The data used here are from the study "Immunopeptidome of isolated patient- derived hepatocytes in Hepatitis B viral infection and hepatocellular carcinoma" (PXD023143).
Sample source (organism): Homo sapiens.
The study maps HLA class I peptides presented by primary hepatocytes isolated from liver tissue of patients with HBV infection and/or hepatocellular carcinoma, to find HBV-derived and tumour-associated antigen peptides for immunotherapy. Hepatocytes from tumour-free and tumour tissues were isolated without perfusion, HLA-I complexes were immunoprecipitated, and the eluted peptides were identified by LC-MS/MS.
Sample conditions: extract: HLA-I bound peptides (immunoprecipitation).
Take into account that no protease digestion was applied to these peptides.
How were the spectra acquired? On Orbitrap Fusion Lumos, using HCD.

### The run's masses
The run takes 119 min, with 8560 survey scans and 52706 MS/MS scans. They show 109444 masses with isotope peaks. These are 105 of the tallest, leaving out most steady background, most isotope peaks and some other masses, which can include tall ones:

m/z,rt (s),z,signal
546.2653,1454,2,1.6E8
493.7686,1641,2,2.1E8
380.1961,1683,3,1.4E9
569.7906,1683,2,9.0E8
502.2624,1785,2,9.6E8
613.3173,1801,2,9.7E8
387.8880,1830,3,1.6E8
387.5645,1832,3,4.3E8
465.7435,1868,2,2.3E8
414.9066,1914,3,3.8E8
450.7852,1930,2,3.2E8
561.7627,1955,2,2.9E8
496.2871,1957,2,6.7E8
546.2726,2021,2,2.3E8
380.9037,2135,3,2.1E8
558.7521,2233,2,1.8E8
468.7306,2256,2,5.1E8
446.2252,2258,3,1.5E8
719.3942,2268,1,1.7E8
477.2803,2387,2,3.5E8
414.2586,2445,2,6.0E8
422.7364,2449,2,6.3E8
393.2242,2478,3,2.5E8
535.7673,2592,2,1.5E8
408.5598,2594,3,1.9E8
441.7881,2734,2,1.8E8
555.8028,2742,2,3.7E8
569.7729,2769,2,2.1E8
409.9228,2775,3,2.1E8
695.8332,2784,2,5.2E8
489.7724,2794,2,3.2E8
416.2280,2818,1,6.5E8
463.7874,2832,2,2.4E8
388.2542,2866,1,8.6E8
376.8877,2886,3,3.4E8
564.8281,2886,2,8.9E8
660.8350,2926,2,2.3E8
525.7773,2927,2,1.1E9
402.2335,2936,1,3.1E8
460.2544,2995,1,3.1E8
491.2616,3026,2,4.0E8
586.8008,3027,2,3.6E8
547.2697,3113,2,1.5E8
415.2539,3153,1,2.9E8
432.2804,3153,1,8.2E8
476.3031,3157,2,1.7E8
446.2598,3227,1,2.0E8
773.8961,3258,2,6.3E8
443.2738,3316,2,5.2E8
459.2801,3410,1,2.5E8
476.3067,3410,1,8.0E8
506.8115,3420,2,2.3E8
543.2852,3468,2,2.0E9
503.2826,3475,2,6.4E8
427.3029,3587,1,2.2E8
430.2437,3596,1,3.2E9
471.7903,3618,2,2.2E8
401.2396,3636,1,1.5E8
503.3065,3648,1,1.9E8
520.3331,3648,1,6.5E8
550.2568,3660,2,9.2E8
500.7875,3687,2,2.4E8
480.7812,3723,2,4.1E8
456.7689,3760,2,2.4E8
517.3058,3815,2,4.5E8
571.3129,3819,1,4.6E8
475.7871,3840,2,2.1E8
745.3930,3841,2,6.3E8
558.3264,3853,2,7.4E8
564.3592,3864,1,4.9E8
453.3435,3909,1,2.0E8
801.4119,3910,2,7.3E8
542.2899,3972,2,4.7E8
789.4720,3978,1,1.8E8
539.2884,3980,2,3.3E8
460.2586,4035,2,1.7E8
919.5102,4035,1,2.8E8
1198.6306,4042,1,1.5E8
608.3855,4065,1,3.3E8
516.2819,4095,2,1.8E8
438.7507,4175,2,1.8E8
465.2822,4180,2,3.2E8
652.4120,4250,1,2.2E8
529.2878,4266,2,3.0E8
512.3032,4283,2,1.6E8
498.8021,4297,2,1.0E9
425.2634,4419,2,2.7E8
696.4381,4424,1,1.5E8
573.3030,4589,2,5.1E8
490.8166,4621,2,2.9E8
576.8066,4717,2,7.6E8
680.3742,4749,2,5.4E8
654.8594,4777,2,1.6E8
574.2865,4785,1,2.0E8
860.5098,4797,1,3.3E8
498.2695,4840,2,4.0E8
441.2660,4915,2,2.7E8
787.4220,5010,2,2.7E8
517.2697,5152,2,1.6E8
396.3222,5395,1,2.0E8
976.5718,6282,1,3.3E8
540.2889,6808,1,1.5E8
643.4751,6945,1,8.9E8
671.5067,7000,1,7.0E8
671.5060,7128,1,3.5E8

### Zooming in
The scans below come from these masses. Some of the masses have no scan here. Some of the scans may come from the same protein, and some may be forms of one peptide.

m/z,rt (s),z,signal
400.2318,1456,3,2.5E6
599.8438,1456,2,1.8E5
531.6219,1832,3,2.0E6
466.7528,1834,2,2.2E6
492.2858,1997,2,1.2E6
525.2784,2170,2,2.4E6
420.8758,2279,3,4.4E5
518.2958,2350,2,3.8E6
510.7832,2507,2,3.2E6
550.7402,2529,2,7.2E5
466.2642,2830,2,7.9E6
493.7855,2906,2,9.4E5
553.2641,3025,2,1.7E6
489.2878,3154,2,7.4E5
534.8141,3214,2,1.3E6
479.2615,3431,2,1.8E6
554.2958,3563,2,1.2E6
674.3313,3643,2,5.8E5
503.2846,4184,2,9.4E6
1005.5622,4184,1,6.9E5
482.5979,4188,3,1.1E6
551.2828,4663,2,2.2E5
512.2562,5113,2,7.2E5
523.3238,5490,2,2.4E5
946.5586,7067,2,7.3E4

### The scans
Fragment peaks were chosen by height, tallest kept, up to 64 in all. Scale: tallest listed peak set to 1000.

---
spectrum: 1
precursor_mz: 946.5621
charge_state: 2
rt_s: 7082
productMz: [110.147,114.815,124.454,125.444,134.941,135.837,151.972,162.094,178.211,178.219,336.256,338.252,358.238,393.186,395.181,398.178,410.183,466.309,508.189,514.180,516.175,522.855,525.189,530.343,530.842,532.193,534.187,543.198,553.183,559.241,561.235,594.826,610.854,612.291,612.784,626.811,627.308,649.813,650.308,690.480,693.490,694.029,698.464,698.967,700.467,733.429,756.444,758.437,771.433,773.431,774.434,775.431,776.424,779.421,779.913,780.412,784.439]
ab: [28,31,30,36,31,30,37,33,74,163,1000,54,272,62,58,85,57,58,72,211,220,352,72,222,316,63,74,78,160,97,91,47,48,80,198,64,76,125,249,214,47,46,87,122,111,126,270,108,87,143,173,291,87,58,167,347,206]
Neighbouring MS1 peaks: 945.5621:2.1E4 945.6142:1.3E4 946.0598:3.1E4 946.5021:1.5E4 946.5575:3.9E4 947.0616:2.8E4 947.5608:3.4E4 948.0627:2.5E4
Ions assigned: none made
Ranked matches: not identified

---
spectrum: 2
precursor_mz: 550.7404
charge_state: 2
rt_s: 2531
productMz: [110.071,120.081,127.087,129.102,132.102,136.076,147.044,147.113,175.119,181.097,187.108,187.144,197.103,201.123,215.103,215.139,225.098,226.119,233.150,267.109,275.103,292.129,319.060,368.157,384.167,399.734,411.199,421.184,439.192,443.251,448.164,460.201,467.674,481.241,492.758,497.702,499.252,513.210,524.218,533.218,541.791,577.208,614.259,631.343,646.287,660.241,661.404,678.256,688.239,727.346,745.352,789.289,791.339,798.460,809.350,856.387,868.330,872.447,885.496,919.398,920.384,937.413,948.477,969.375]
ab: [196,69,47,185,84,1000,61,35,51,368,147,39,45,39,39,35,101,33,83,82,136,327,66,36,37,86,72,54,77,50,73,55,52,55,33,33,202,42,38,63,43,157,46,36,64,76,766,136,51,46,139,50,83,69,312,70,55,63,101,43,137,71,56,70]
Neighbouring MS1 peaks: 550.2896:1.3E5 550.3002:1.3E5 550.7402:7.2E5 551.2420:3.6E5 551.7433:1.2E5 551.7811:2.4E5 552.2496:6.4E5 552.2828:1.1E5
Ions assigned: 110.07: H immonium, 132.10: y1, 136.08: Y immonium, 215.14: y2-H2O, 233.15: y2, 267.11: internal HE, 275.10: b2-NH3, 292.13: b2, 368.16: internal HET, 448.16: internal YM[Oxidation]H, 460.20: y7-H2O++, 481.24: y4-H2O, 499.25: y4, 577.21: internal YM[Oxidation]HE, 646.29: y5, 745.35: y6-CH4SO, 791.34: y6-H2O, 809.35: y6, 868.33: b6, 919.40: y7-H2O, 920.38: y7-NH3, 937.41: y7, 969.38: b7
Ranked matches:
- YQYM[Oxidation]HETI	99%
From: Protein lin-7 homolog A (LIN7A, O14910)
Probably mixed in: DVSHPIIYR, charge 2, m/z 550.30; its peaks: 175.12: y1, 215.10: b2, 439.19: b4, 661.40: y5, 798.46: y6, 885.50: y7

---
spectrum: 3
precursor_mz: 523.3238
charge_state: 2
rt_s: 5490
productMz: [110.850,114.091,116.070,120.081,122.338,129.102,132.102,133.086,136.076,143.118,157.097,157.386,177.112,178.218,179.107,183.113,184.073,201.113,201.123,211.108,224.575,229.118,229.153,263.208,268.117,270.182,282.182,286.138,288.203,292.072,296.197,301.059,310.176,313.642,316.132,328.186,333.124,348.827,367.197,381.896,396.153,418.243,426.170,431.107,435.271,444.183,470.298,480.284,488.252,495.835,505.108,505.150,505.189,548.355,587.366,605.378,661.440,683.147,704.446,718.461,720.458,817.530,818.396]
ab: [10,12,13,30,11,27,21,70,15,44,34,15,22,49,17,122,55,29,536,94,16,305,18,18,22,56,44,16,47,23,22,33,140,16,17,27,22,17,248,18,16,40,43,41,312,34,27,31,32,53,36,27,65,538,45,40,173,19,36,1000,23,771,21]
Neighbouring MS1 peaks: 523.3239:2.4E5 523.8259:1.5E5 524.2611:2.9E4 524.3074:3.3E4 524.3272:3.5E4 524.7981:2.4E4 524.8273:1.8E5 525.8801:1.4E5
Ions assigned: 114.09: y1-H2O, 120.08: F immonium, 129.10: internal VG-CO, 132.10: y1, 157.10: internal VG, 201.12: a2, 211.11: b2-H2O, 229.12: b2, 270.18: internal VGL, 288.20: y2, 310.18: b3-H2O, 328.19: b3, 367.20: b4-H2O, 418.24: y3-NH3, 435.27: y3, 480.28: b5-H2O, 548.36: y4, 661.44: y5, 718.46: y6, 817.53: y7
Ranked matches:
- EVVGLIFRL	99%
From: Outer mitochondrial transmembrane helix translocase (ATAD1, Q8NBU5)

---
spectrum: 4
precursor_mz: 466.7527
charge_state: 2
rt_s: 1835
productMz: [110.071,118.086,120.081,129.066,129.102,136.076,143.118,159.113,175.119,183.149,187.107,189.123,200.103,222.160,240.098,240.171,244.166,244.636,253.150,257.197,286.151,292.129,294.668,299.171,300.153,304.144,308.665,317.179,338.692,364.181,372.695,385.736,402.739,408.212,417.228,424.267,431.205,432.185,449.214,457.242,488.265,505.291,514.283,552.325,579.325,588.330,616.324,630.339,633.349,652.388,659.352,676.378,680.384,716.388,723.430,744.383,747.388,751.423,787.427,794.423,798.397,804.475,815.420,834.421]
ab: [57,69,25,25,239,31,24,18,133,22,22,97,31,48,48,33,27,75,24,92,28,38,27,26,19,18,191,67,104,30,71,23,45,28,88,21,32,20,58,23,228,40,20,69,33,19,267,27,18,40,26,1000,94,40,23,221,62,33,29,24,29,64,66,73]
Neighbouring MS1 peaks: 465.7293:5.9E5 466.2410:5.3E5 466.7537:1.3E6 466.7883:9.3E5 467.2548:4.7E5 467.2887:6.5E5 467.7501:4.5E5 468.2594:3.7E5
Ions assigned: 118.09: y1, 189.12: y2, 244.64: b4++, 299.17: y3-H2O, 300.15: y3-NH3, 304.14: b2, 308.67: b5++, 317.18: y3, 364.18: b6-NH3++, 372.70: b6++, 408.21: b7++, 417.23: b3, 424.27: b4-CH4SO, 488.27: b4, 552.33: b5-CH4SO, 588.33: a5, 616.32: b5, 680.38: b6-CH4SO, 716.39: a6, 744.38: b6, 751.42: b7-CH4SO, 787.43: a7, 798.40: b7-NH3, 815.42: b7
Ranked matches:
- RM[Oxidation]LAQQAV	95%
From: Dolichyl-diphosphooligosaccharide--protein glycosyltransferase subunit 2 (RPN2, P04844)

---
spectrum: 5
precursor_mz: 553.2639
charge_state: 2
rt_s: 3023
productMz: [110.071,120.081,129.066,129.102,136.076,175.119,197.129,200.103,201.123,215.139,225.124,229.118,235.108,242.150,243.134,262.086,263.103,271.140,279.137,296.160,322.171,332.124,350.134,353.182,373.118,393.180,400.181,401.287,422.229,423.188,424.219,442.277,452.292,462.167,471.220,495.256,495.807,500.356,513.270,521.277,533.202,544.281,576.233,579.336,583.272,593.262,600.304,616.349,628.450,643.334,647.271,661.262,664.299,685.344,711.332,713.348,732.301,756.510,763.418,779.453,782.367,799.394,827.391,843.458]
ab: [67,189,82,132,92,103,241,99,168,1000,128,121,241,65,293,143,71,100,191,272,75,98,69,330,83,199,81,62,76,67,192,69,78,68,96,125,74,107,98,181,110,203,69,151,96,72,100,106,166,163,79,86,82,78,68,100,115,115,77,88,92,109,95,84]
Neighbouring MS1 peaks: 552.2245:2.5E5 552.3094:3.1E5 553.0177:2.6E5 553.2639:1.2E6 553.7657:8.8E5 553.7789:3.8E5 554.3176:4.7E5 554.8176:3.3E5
Ions assigned: 200.10: internal AGA, 215.14: a2, 225.12: b2-H2O, 242.15: internal IAG, 243.13: b2, 271.14: internal AGAA, 279.14: y2, 296.16: b3-H2O, 353.18: b4-H2O, 393.18: y3, 424.22: b5-H2O, 462.17: internal AENM[Oxidation], 495.26: b6-H2O, 513.27: b6, 576.23: y5-NH3, 593.26: y5, 600.30: y6-CH4SO, 647.27: y6-NH3, 664.30: y6, 713.35: b8, 799.39: a9, 827.39: b9
Ranked matches:
- EIAGAAAENM[Oxidation]L	99%
From: GTPase-activating protein and VPS9 domain-containing protein 1 (GAPVD1, Q14C86)

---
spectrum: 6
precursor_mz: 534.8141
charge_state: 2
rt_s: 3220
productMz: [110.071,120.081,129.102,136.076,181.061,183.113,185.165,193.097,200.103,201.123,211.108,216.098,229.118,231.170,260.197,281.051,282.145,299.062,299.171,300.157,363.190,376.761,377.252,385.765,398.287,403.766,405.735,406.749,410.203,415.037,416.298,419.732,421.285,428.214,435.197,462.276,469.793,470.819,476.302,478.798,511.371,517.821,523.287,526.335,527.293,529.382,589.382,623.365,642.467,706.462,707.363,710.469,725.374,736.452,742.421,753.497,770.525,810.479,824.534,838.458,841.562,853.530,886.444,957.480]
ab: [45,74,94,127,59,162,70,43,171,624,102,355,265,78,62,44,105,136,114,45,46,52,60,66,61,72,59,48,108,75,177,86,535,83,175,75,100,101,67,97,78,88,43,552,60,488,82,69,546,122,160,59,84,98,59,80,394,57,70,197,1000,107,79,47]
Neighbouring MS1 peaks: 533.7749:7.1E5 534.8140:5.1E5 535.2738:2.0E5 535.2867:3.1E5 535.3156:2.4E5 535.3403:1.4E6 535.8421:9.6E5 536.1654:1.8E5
Ions assigned: 110.07: H immonium, 120.08: F immonium, 216.10: b2, 231.17: y2, 363.19: b6++, 419.73: b7++, 706.46: y6, 707.36: b6-H2O, 725.37: b6, 838.46: b7, 853.53: y7
Ranked matches:
- SQFPKHLIV	90%
From: CWF19-like protein 2 (CWF19L2, Q2TBE0)
Probably mixed in: EVAQIIRKL, charge 2, m/z 535.34; its peaks: 229.12: b2, 260.20: y2, 300.16: b3, 416.30: y3, 428.21: b4, 529.38: y4, 642.47: y5, 770.53: y6, 810.48: b7, 841.56: y7

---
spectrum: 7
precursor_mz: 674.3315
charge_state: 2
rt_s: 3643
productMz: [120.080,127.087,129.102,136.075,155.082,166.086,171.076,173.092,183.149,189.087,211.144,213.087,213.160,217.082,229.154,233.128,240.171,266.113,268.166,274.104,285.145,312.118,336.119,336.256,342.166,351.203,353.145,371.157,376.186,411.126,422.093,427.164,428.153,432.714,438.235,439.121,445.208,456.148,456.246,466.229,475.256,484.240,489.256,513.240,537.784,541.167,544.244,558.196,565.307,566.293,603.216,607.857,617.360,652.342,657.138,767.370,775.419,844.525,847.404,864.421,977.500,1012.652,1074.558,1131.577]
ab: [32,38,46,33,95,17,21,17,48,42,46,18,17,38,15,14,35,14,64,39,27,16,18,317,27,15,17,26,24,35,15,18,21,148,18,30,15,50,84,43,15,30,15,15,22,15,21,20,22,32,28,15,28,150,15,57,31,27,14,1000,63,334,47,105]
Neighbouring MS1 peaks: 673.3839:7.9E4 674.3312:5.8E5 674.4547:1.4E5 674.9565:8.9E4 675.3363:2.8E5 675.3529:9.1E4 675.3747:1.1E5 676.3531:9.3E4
Ions assigned: 120.08: F immonium, 127.09: internal GP-CO, 155.08: internal GP, 166.09: y1, 183.15: internal PL-CO, 189.09: a2, 211.14: internal PL, 213.09: internal PD, 217.08: b2, 268.17: internal GPL, 274.10: b3, 353.15: b4-H2O, 371.16: b4, 432.71: y8++, 456.25: a5, 466.23: b5-H2O, 484.24: b5, 489.26: y9++, 513.24: internal PDSGR, 537.78: y10++, 565.31: y5, 566.29: y11++, 652.34: y6, 767.37: y7, 864.42: y8, 977.50: y9, 1074.56: y10, 1131.58: y11
Ranked matches:
- SEGPLPDSGRVSF	99%
From: Angiotensin-converting enzyme (ACE, P12821)

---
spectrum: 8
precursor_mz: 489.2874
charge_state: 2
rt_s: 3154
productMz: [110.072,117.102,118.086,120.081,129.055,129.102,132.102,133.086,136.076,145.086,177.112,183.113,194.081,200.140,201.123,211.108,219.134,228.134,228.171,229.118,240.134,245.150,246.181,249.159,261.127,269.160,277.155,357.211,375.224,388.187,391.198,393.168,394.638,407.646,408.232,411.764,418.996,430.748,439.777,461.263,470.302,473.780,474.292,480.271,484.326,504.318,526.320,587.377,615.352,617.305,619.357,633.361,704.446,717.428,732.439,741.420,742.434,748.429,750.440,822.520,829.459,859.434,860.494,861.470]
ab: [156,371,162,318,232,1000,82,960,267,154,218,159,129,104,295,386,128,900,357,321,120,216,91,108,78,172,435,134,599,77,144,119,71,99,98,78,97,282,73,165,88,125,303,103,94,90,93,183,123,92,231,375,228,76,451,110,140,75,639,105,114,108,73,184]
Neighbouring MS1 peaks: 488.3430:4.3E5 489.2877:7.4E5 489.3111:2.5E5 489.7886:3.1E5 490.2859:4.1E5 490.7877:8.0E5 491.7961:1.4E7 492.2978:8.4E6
Ions assigned: 118.09: y1, 136.08: Y immonium, 200.14: a2, 211.11: b2-NH3, 228.13: b2, 229.12: y2-H2O, 357.21: y3-H2O, 375.22: y3, 391.20: b3, 430.75: b7++, 474.29: y4, 504.32: internal YLVK, 587.38: y5, 750.44: y6, 860.49: b7, 861.47: y7-NH3
Ranked matches:
- VQYLVKEV	99%
From: Ankyrin repeat and KH domain-containing protein 1 (ANKHD1, Q8IWZ3)

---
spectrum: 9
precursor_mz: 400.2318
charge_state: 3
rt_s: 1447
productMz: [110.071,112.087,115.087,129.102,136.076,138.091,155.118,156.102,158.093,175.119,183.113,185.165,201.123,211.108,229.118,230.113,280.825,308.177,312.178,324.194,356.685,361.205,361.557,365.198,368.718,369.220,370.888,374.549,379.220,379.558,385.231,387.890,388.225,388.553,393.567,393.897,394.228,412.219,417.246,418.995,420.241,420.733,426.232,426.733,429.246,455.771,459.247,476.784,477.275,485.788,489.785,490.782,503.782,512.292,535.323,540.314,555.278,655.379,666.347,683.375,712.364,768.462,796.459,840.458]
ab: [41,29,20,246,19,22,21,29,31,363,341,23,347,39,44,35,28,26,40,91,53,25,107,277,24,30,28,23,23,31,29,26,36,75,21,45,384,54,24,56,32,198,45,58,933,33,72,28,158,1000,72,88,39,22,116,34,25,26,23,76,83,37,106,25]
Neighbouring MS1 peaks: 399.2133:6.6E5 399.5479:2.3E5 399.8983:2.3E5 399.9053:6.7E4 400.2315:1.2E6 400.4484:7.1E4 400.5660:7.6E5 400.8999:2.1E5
Ions assigned: 110.07: H immonium, 112.09: R-NH3 immonium, 158.09: y1-NH3, 175.12: y1, 201.12: a2, 211.11: b2-H2O, 229.12: b2, 308.18: y4++, 312.18: y2, 324.19: b3-H2O, 356.69: y5-NH3++, 365.20: y5++, 394.23: precursor-H2O+++, 420.73: y6-NH3++, 429.25: y6++, 459.25: y3, 477.28: y7-NH3++, 485.79: y7++, 503.78: b8-H2O++, 535.32: y8++, 555.28: internal NRFH, 712.36: y5-NH3, 840.46: y6-NH3
Ranked matches:
- EVIKNRFHR	99%
From: Ubiquitin carboxyl-terminal hydrolase 19 (USP19, O94966)

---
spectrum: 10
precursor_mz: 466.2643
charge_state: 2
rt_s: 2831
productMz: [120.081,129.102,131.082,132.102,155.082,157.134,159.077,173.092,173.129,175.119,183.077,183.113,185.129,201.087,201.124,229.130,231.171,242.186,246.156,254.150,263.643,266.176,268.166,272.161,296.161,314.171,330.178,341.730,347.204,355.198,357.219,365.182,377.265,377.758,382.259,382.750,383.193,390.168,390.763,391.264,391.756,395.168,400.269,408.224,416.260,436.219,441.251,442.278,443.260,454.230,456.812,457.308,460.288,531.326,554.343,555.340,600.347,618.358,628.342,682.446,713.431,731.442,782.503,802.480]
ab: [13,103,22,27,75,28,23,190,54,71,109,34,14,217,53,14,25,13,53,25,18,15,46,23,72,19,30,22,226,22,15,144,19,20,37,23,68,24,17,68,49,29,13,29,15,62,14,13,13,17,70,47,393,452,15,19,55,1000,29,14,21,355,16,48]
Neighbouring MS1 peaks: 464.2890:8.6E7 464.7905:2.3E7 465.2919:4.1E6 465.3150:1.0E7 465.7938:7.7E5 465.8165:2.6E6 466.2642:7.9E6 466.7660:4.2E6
Ions assigned: 131.08: internal SA-CO, 157.13: internal AL-CO, 159.08: internal SA, 173.09: a2, 173.13: internal LS-CO, 175.12: y1, 183.08: b2-H2O, 183.11: internal LS-H2O, 185.13: internal AL, 201.09: b2, 201.12: internal LS, 229.13: y2-NH3, 246.16: y2, 254.15: internal ALS-H2O, 272.16: internal ALS, 296.16: b3-H2O, 314.17: b3, 330.18: y3-NH3, 347.20: y3, 357.22: y7-H2O++, 383.19: b4-H2O, 442.28: y4-H2O, 443.26: y4-NH3, 454.23: b5-H2O, 460.29: y4, 531.33: y5, 600.35: y6-H2O, 618.36: y6, 713.43: y7-H2O, 731.44: y7, 802.48: y8
Ranked matches:
- EALSALTAR	99%
From: Dolichyl-diphosphooligosaccharide--protein glycosyltransferase subunit 2 (RPN2, P04844)

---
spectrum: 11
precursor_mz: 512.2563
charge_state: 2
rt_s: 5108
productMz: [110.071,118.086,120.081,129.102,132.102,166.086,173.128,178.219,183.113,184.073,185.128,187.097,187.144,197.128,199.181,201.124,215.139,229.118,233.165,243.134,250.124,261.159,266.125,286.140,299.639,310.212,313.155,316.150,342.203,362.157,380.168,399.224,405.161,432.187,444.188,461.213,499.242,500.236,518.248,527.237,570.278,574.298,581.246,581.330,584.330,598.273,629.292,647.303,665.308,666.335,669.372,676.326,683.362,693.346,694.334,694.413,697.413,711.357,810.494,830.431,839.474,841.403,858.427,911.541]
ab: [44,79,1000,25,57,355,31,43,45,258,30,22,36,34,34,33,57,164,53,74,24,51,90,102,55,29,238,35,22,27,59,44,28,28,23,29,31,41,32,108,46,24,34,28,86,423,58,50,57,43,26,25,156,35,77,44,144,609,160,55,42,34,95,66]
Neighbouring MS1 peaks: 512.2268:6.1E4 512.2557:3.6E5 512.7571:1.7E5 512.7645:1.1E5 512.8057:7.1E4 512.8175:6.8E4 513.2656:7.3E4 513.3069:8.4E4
Ions assigned: 110.07: H immonium, 120.08: F immonium, 166.09: y1, 185.13: internal AL, 233.17: internal LF-CO, 261.16: internal LF, 266.13: b2, 299.64: b5++, 313.16: y2, 362.16: b3-H2O, 380.17: b3, 461.21: internal QNFA, 499.24: a4, 527.24: b4, 570.28: a5, 581.25: b5-NH3, 598.27: b5, 683.36: a6, 693.35: b6-H2O, 694.33: b6-NH3, 711.36: b6, 830.43: a7, 841.40: b7-NH3, 858.43: b7
Ranked matches:
- HQNFALFF	99%
From: Dolichyl-diphosphooligosaccharide--protein glycosyltransferase subunit 2 (RPN2, P04844)

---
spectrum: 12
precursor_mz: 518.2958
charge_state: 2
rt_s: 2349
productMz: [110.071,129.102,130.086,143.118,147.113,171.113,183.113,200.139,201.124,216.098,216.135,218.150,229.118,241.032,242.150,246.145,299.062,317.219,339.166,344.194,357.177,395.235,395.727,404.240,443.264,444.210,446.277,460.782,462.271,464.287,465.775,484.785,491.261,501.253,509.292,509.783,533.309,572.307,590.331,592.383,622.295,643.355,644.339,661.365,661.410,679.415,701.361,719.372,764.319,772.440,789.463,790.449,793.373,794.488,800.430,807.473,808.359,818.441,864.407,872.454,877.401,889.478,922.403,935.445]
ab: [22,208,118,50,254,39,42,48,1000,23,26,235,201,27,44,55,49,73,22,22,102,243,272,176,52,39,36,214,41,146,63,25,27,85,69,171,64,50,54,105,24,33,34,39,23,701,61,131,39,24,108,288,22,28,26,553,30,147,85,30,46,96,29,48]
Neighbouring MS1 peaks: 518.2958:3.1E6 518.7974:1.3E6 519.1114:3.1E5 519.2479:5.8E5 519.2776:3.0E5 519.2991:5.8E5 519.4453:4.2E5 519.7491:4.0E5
Ions assigned: 129.10: y1-H2O, 130.09: y1-NH3, 143.12: internal VA-CO, 147.11: y1, 171.11: internal VA, 200.14: y2-H2O, 201.12: a2, 216.10: internal QS, 216.14: internal SK, 218.15: y2, 229.12: b2, 242.15: internal LQ, 317.22: y3, 339.17: b3-H2O, 344.19: internal QSK, 357.18: b3, 395.24: y7-H2O++, 395.73: y7-NH3++, 404.24: y7++, 444.21: b4, 446.28: y4-H2O, 460.78: y8++, 462.27: internal SKFV, 464.29: y4, 491.26: internal QSKF, 509.29: precursor-H2O++, 509.78: precursor-NH3++, 572.31: b5, 592.38: y5, 661.41: y6-H2O, 679.42: y6, 701.36: b6-H2O, 719.37: b6, 789.46: y7-H2O, 790.45: y7-NH3, 800.43: b7-H2O, 807.47: y7, 818.44: b7, 872.45: b8-NH3, 889.48: b8
Ranked matches:
- DLQSKFVAK	99%
From: Kinectin (KTN1, Q86UP2)

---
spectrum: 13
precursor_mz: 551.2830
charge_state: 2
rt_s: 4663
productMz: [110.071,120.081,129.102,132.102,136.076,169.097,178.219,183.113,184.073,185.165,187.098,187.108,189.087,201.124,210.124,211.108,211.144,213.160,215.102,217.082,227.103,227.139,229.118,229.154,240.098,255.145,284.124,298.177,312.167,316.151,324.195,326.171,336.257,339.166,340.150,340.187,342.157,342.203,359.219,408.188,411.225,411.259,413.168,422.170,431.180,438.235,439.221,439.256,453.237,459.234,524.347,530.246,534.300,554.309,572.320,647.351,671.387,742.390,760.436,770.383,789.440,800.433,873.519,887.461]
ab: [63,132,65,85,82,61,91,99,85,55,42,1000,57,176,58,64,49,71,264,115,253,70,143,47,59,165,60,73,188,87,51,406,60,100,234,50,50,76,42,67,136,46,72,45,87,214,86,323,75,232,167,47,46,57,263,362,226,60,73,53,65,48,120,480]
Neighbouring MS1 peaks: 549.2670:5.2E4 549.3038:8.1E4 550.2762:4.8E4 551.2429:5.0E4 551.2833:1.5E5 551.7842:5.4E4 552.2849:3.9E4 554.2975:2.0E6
Ions assigned: 110.07: H immonium, 120.08: F immonium, 187.11: a2, 215.10: b2, 255.15: y2, 284.12: b3-H2O, 312.17: y3, 316.15: internal VSE, 342.16: internal FGH, 342.20: internal EVI, 413.17: b4-H2O, 431.18: b4, 459.23: y4, 530.25: b5, 572.32: y5, 671.39: y6, 800.43: y7, 887.46: y8
Ranked matches:
- DVSEVIFGHV	99%
From: Acetyl-CoA acetyltransferase, cytosolic (ACAT2, Q9BWD1)

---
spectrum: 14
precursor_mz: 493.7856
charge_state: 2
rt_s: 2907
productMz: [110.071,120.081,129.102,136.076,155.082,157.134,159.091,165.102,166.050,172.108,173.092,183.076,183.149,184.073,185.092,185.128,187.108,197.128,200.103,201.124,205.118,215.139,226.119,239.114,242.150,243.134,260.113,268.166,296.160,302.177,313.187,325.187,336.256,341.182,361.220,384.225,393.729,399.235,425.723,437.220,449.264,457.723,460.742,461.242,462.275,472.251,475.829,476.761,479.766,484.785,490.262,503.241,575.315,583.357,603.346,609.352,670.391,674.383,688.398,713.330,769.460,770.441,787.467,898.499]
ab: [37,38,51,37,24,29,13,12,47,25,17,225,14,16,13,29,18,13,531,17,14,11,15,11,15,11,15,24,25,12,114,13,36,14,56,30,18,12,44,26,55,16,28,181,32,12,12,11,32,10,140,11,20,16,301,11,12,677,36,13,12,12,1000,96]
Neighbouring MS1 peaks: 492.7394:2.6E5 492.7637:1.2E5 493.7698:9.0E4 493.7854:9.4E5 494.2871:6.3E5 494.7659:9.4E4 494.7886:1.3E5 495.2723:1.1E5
Ions assigned: 157.13: internal LA-CO, 172.11: a2, 183.08: b2-NH3, 185.13: internal LA, 187.11: y2-H2O, 200.10: b2, 205.12: y2, 215.14: internal IE-CO, 242.15: internal QL, 243.13: internal IE, 296.16: b3-NH3, 302.18: y5++, 313.19: b3, 361.22: y3, 384.23: b4, 399.24: internal IER, 449.26: y8-H2O++, 472.25: y4-H2O, 484.79: precursor-H2O++, 490.26: y4, 603.35: y5, 674.38: y6, 769.46: y7-H2O, 770.44: y7-NH3, 787.47: y7, 898.50: y8-NH3
Ranked matches:
- AQLAIERSV	99%
From: GTPase-activating protein and VPS9 domain-containing protein 1 (GAPVD1, Q14C86)

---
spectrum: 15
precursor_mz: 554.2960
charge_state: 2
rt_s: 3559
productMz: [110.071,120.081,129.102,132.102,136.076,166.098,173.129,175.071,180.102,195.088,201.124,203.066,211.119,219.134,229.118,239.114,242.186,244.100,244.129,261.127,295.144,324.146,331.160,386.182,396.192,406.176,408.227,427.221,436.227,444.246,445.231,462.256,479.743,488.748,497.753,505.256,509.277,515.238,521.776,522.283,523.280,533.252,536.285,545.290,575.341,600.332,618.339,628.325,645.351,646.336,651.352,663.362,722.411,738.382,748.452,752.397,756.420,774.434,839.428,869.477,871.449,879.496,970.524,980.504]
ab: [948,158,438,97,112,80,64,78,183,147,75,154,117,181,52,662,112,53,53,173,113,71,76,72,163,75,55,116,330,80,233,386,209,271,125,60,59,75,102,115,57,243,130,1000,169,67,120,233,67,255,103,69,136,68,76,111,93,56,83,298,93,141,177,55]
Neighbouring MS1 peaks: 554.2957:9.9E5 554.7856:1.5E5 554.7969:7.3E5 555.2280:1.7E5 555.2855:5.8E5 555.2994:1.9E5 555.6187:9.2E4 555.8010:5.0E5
Ions assigned: 110.07: H immonium, 120.08: F immonium, 132.10: y1, 175.07: internal DS-CO, 201.12: y2-H2O, 203.07: internal DS, 211.12: a2, 219.13: y2, 239.11: b2, 242.19: internal IK, 244.13: internal KD, 295.14: internal FF, 331.16: internal KDS, 386.18: b3, 396.19: internal TFF, 408.23: internal FFI, 436.23: b7-H2O++, 444.25: y4-H2O, 445.23: b7++, 462.26: y4, 479.74: b8-H2O++, 488.75: b8++, 505.26: a4, 509.28: internal TFFI, 515.24: b4-H2O, 533.25: b4, 545.29: precursor-H2O++, 575.34: y5, 618.34: a5, 628.33: b5-H2O, 646.34: b5, 722.41: y6, 756.42: b6-H2O, 774.43: b6, 869.48: y7, 871.45: b7-H2O, 970.52: y8
Ranked matches:
- HTFFIKDSL	99%
From: Folliculin (FLCN, Q8NFG4)

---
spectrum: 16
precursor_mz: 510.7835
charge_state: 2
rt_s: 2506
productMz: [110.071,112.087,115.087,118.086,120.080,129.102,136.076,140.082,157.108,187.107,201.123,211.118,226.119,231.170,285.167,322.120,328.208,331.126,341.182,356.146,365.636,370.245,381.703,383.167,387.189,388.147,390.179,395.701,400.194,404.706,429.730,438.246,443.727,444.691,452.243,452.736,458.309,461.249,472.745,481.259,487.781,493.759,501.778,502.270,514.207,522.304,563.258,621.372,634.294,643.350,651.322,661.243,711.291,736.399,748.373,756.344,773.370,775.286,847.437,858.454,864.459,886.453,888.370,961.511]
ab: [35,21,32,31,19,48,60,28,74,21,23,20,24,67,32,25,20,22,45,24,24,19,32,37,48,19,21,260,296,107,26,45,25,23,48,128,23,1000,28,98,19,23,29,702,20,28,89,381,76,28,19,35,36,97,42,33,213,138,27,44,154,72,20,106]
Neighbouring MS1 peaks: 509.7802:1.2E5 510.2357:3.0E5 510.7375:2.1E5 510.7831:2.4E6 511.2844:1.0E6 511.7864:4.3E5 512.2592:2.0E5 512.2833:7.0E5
Ions assigned: 112.09: R-NH3 immonium, 118.09: y1, 136.08: Y immonium, 231.17: y2, 285.17: b2, 370.25: y3-NH3, 383.17: b3-NH3, 387.19: b6-NH3++, 395.70: b6++, 400.19: b3, 443.73: b7-NH3++, 452.24: b7++, 458.31: y4, 501.78: precursor-H2O++, 502.27: precursor-NH3++, 563.26: b4, 621.37: y5, 634.29: b5, 736.40: y6, 773.37: b6-NH3, 847.44: y7-NH3, 864.46: y7, 886.45: b7-NH3
Ranked matches:
- RQDYARLV	99%
From: Kinectin (KTN1, Q86UP2)

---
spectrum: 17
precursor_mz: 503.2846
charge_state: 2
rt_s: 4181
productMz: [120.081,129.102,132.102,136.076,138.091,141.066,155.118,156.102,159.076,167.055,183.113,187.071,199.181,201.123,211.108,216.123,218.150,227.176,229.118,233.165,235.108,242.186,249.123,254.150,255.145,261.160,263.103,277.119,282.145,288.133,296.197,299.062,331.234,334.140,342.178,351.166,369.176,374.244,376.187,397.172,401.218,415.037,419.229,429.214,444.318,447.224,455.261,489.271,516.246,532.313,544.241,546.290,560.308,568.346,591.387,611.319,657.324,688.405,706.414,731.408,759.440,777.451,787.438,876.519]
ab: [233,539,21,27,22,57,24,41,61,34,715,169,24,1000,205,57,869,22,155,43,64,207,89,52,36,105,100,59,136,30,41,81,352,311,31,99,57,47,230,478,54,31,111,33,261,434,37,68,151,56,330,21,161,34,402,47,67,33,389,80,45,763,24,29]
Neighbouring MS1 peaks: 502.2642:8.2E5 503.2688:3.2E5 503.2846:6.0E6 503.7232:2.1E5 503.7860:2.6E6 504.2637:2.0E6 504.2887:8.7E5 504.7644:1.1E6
Ions assigned: 120.08: F immonium, 159.08: internal AD-CO, 187.07: internal AD, 199.18: internal LI-CO, 201.12: a2, 211.11: b2-H2O, 218.15: y2, 227.18: internal LI, 229.12: b2, 233.17: internal FL-CO, 235.11: internal DF-CO, 242.19: internal IK, 261.16: internal FL, 263.10: internal DF, 282.15: b3-H2O, 296.20: y5++, 331.23: y3, 334.14: internal ADF, 374.24: internal FLI, 376.19: internal DFL, 397.17: b4-H2O, 444.32: y4, 447.22: internal ADFL, 489.27: internal DFLI, 544.24: b5-H2O, 591.39: y5, 657.32: b6-H2O, 688.41: y6-H2O, 706.41: y6, 759.44: y7-H2O, 777.45: y7, 876.52: y8
Ranked matches:
- EVADFLIKA	99%
From: Ankyrin repeat and KH domain-containing protein 1 (ANKHD1, Q8IWZ3) (or a close relative)

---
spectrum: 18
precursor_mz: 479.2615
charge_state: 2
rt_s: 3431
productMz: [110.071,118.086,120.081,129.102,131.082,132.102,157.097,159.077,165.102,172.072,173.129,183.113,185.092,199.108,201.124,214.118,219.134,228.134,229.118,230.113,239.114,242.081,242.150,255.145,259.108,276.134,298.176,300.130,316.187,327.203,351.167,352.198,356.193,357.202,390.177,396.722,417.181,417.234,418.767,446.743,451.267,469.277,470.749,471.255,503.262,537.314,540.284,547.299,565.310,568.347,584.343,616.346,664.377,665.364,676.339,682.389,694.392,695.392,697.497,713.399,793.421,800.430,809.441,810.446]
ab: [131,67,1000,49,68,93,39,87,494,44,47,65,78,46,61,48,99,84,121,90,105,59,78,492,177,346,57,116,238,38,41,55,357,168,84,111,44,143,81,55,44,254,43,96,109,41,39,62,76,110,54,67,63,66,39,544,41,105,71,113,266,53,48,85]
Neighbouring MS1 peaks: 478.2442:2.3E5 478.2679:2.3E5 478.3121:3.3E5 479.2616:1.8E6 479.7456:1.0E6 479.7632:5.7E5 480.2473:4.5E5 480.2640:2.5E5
Ions assigned: 110.07: H immonium, 118.09: y1, 120.08: F immonium, 214.12: internal NV, 239.11: internal TH, 255.15: y2, 259.11: b2-NH3, 276.13: b2, 327.20: internal NVL, 352.20: internal LTH, 356.19: y3, 390.18: b3, 396.72: y7-H2O++, 451.27: y4-H2O, 469.28: y4, 470.75: precursor-NH3++, 568.35: y5, 664.38: y6-H2O, 665.36: y6-NH3, 682.39: y6, 793.42: y7-NH3, 810.45: y7
Ranked matches:
- FQNVLTHV	99%
From: Outer mitochondrial transmembrane helix translocase (ATAD1, Q8NBU5)

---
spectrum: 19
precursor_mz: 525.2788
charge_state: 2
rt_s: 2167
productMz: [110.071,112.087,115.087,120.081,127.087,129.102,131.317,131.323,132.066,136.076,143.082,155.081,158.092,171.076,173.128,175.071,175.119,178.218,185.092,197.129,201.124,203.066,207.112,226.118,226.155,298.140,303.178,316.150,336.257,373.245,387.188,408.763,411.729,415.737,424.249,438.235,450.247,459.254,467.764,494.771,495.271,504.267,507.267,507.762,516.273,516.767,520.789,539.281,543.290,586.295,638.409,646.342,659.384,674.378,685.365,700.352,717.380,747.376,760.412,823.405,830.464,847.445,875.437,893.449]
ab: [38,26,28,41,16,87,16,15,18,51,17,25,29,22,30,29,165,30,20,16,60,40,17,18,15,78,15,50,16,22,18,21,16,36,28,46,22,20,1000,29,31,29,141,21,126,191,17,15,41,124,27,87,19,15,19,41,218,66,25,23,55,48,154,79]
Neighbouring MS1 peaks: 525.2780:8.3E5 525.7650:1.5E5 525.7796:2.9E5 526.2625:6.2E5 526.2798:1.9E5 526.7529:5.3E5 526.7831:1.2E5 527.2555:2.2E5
Ions assigned: 112.09: R-NH3 immonium, 120.08: F immonium, 158.09: y1-NH3, 173.13: internal SL-CO, 175.07: a2, 175.12: y1, 201.12: internal SL, 203.07: b2, 298.14: b3-H2O, 303.18: y2, 316.15: b3, 387.19: b4, 415.74: y7-NH3++, 424.25: y7++, 450.25: y3, 459.25: y8-NH3++, 467.76: y8++, 507.27: y4, 516.27: precursor-H2O++, 516.77: precursor-NH3++, 543.29: b5, 646.34: y5-NH3, 717.38: y6-NH3, 747.38: b7, 830.46: y7-NH3, 847.45: a8, 875.44: b8
Ranked matches:
- DSLARGFQR	99%
From: Folliculin (FLCN, Q8NFG4)

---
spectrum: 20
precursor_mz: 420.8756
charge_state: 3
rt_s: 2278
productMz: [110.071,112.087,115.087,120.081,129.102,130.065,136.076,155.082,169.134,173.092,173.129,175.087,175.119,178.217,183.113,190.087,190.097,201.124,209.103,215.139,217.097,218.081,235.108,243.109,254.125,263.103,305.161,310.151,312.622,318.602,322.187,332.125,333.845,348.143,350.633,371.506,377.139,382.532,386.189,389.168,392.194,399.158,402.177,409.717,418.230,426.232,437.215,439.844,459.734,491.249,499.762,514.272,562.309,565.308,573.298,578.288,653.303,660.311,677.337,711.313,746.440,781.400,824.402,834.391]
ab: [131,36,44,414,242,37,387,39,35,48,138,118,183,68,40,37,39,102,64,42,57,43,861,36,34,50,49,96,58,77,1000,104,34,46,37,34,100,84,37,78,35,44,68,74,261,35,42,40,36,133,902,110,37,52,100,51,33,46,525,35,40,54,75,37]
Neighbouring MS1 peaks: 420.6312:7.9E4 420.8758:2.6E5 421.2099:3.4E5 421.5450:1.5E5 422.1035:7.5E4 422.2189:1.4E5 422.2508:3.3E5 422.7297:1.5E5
Ions assigned: 112.09: R-NH3 immonium, 120.08: F immonium, 136.08: Y immonium, 175.12: y1, 235.11: a2, 263.10: b2, 305.16: y2-NH3, 322.19: y2, 382.53: y8+++, 409.72: y6-NH3++, 418.23: y6++, 437.22: y3, 491.25: y7-NH3++, 499.76: y7++, 514.27: internal NRKD, 562.31: internal YNRK, 565.31: y4, 573.30: y8++, 824.40: b6
Ranked matches:
- DFYNRKDFR	99%
From: Angiotensin-converting enzyme (ACE, P12821)

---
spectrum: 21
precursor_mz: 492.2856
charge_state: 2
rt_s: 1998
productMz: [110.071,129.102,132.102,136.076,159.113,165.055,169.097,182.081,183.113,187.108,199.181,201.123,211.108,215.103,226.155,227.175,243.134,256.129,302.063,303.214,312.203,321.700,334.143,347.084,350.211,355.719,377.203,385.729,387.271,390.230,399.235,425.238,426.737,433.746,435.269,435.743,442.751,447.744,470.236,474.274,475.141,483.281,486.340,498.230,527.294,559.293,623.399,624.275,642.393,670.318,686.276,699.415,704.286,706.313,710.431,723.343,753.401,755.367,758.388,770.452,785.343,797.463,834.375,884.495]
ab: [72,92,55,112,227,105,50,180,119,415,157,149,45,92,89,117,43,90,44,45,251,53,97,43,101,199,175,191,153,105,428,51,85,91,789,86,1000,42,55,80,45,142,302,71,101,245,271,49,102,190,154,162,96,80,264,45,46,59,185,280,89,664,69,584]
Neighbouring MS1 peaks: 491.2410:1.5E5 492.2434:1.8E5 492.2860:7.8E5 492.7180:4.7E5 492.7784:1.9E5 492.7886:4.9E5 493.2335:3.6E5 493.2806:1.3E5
Ions assigned: 110.07: H immonium, 132.10: y1, 159.11: a2, 169.10: b2-H2O, 187.11: b2, 256.13: b3-H2O, 312.20: y5++, 355.72: y6++, 377.20: b7++, 387.27: y3, 390.23: y7-H2O++, 399.24: y7++, 426.74: b8++, 433.75: y8-H2O++, 442.75: y8++, 470.24: a5, 483.28: precursor-H2O++, 486.34: y4, 498.23: b5, 623.40: y5, 710.43: y6, 753.40: b7, 797.46: y7, 884.50: y8
Ranked matches:
- VSSSHVRVL	99%
From: CDP-diacylglycerol--glycerol-3-phosphate 3-phosphatidyltransferase, mitochondrial (PGS1, Q32NB8)

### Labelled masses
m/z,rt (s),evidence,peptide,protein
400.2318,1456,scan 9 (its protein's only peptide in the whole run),EVIKNRFHR,USP19 (rests on one peptide)
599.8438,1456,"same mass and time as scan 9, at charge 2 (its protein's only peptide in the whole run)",EVIKNRFHR,USP19 (rests on one peptide)
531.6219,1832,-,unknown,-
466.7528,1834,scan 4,RM[Oxidation]LAQQAV,RPN2
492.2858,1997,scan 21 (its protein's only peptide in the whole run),VSSSHVRVL,PGS1 (rests on one peptide)
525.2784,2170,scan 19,DSLARGFQR,FLCN
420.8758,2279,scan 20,DFYNRKDFR,ACE
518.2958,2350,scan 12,DLQSKFVAK,KTN1
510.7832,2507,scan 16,RQDYARLV,KTN1
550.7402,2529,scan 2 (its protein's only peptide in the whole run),YQYM[Oxidation]HETI,LIN7A (rests on one peptide)
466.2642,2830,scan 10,EALSALTAR,RPN2
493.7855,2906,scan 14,AQLAIERSV,GAPVD1
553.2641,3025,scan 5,EIAGAAAENM[Oxidation]L,GAPVD1
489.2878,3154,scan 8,VQYLVKEV,ANKHD1
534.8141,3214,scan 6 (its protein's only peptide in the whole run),SQFPKHLIV,CWF19L2 (rests on one peptide)
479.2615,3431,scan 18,FQNVLTHV,ATAD1
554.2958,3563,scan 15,HTFFIKDSL,FLCN
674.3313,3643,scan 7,SEGPLPDSGRVSF,ACE
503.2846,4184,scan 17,EVADFLIKA,ANKHD1 (or a close relative)
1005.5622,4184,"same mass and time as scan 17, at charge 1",EVADFLIKA,ANKHD1 (or a close relative)
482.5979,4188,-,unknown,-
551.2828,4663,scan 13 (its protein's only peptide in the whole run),DVSEVIFGHV,ACAT2 (rests on one peptide)
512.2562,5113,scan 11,HQNFALFF,RPN2
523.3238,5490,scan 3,EVVGLIFRL,ATAD1
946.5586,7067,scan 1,unknown,-

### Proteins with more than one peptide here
- Scans 3 and 18: 2 peptides of Outer mitochondrial transmembrane helix translocase (ATAD1, Q8NBU5). These scans cover residues 15-23 and 351-358 of its 361 residues.
- Scans 4, 10 and 11: 3 peptides of Dolichyl-diphosphooligosaccharide--protein glycosyltransferase subunit 2 (RPN2, P04844). These scans cover residues 143-151, 411-418 and 619-626 of its 631 residues.
- Scans 5 and 14: 2 peptides of GTPase-activating protein and VPS9 domain-containing protein 1 (GAPVD1, Q14C86). These scans cover residues 675-685 and 1313-1321 of its 1478 residues.
- Scans 7 and 20: 2 peptides of Angiotensin-converting enzyme (ACE, P12821). These scans cover residues 365-373 and 1233-1245 of its 1306 residues.
- Scans 8 and 17: 2 peptides of Ankyrin repeat and KH domain-containing protein 1 (ANKHD1, Q8IWZ3). These scans cover residues 519-527 and 1374-1381 of its 2542 residues. 1 of the peptides could also come from a close relative.
- Scans 12 and 16: 2 peptides of Kinectin (KTN1, Q86UP2). These scans cover residues 452-459 and 517-525 of its 1357 residues.
- Scans 15 and 19: 2 peptides of Folliculin (FLCN, Q8NFG4). These scans cover residues 154-168 of its 579 residues.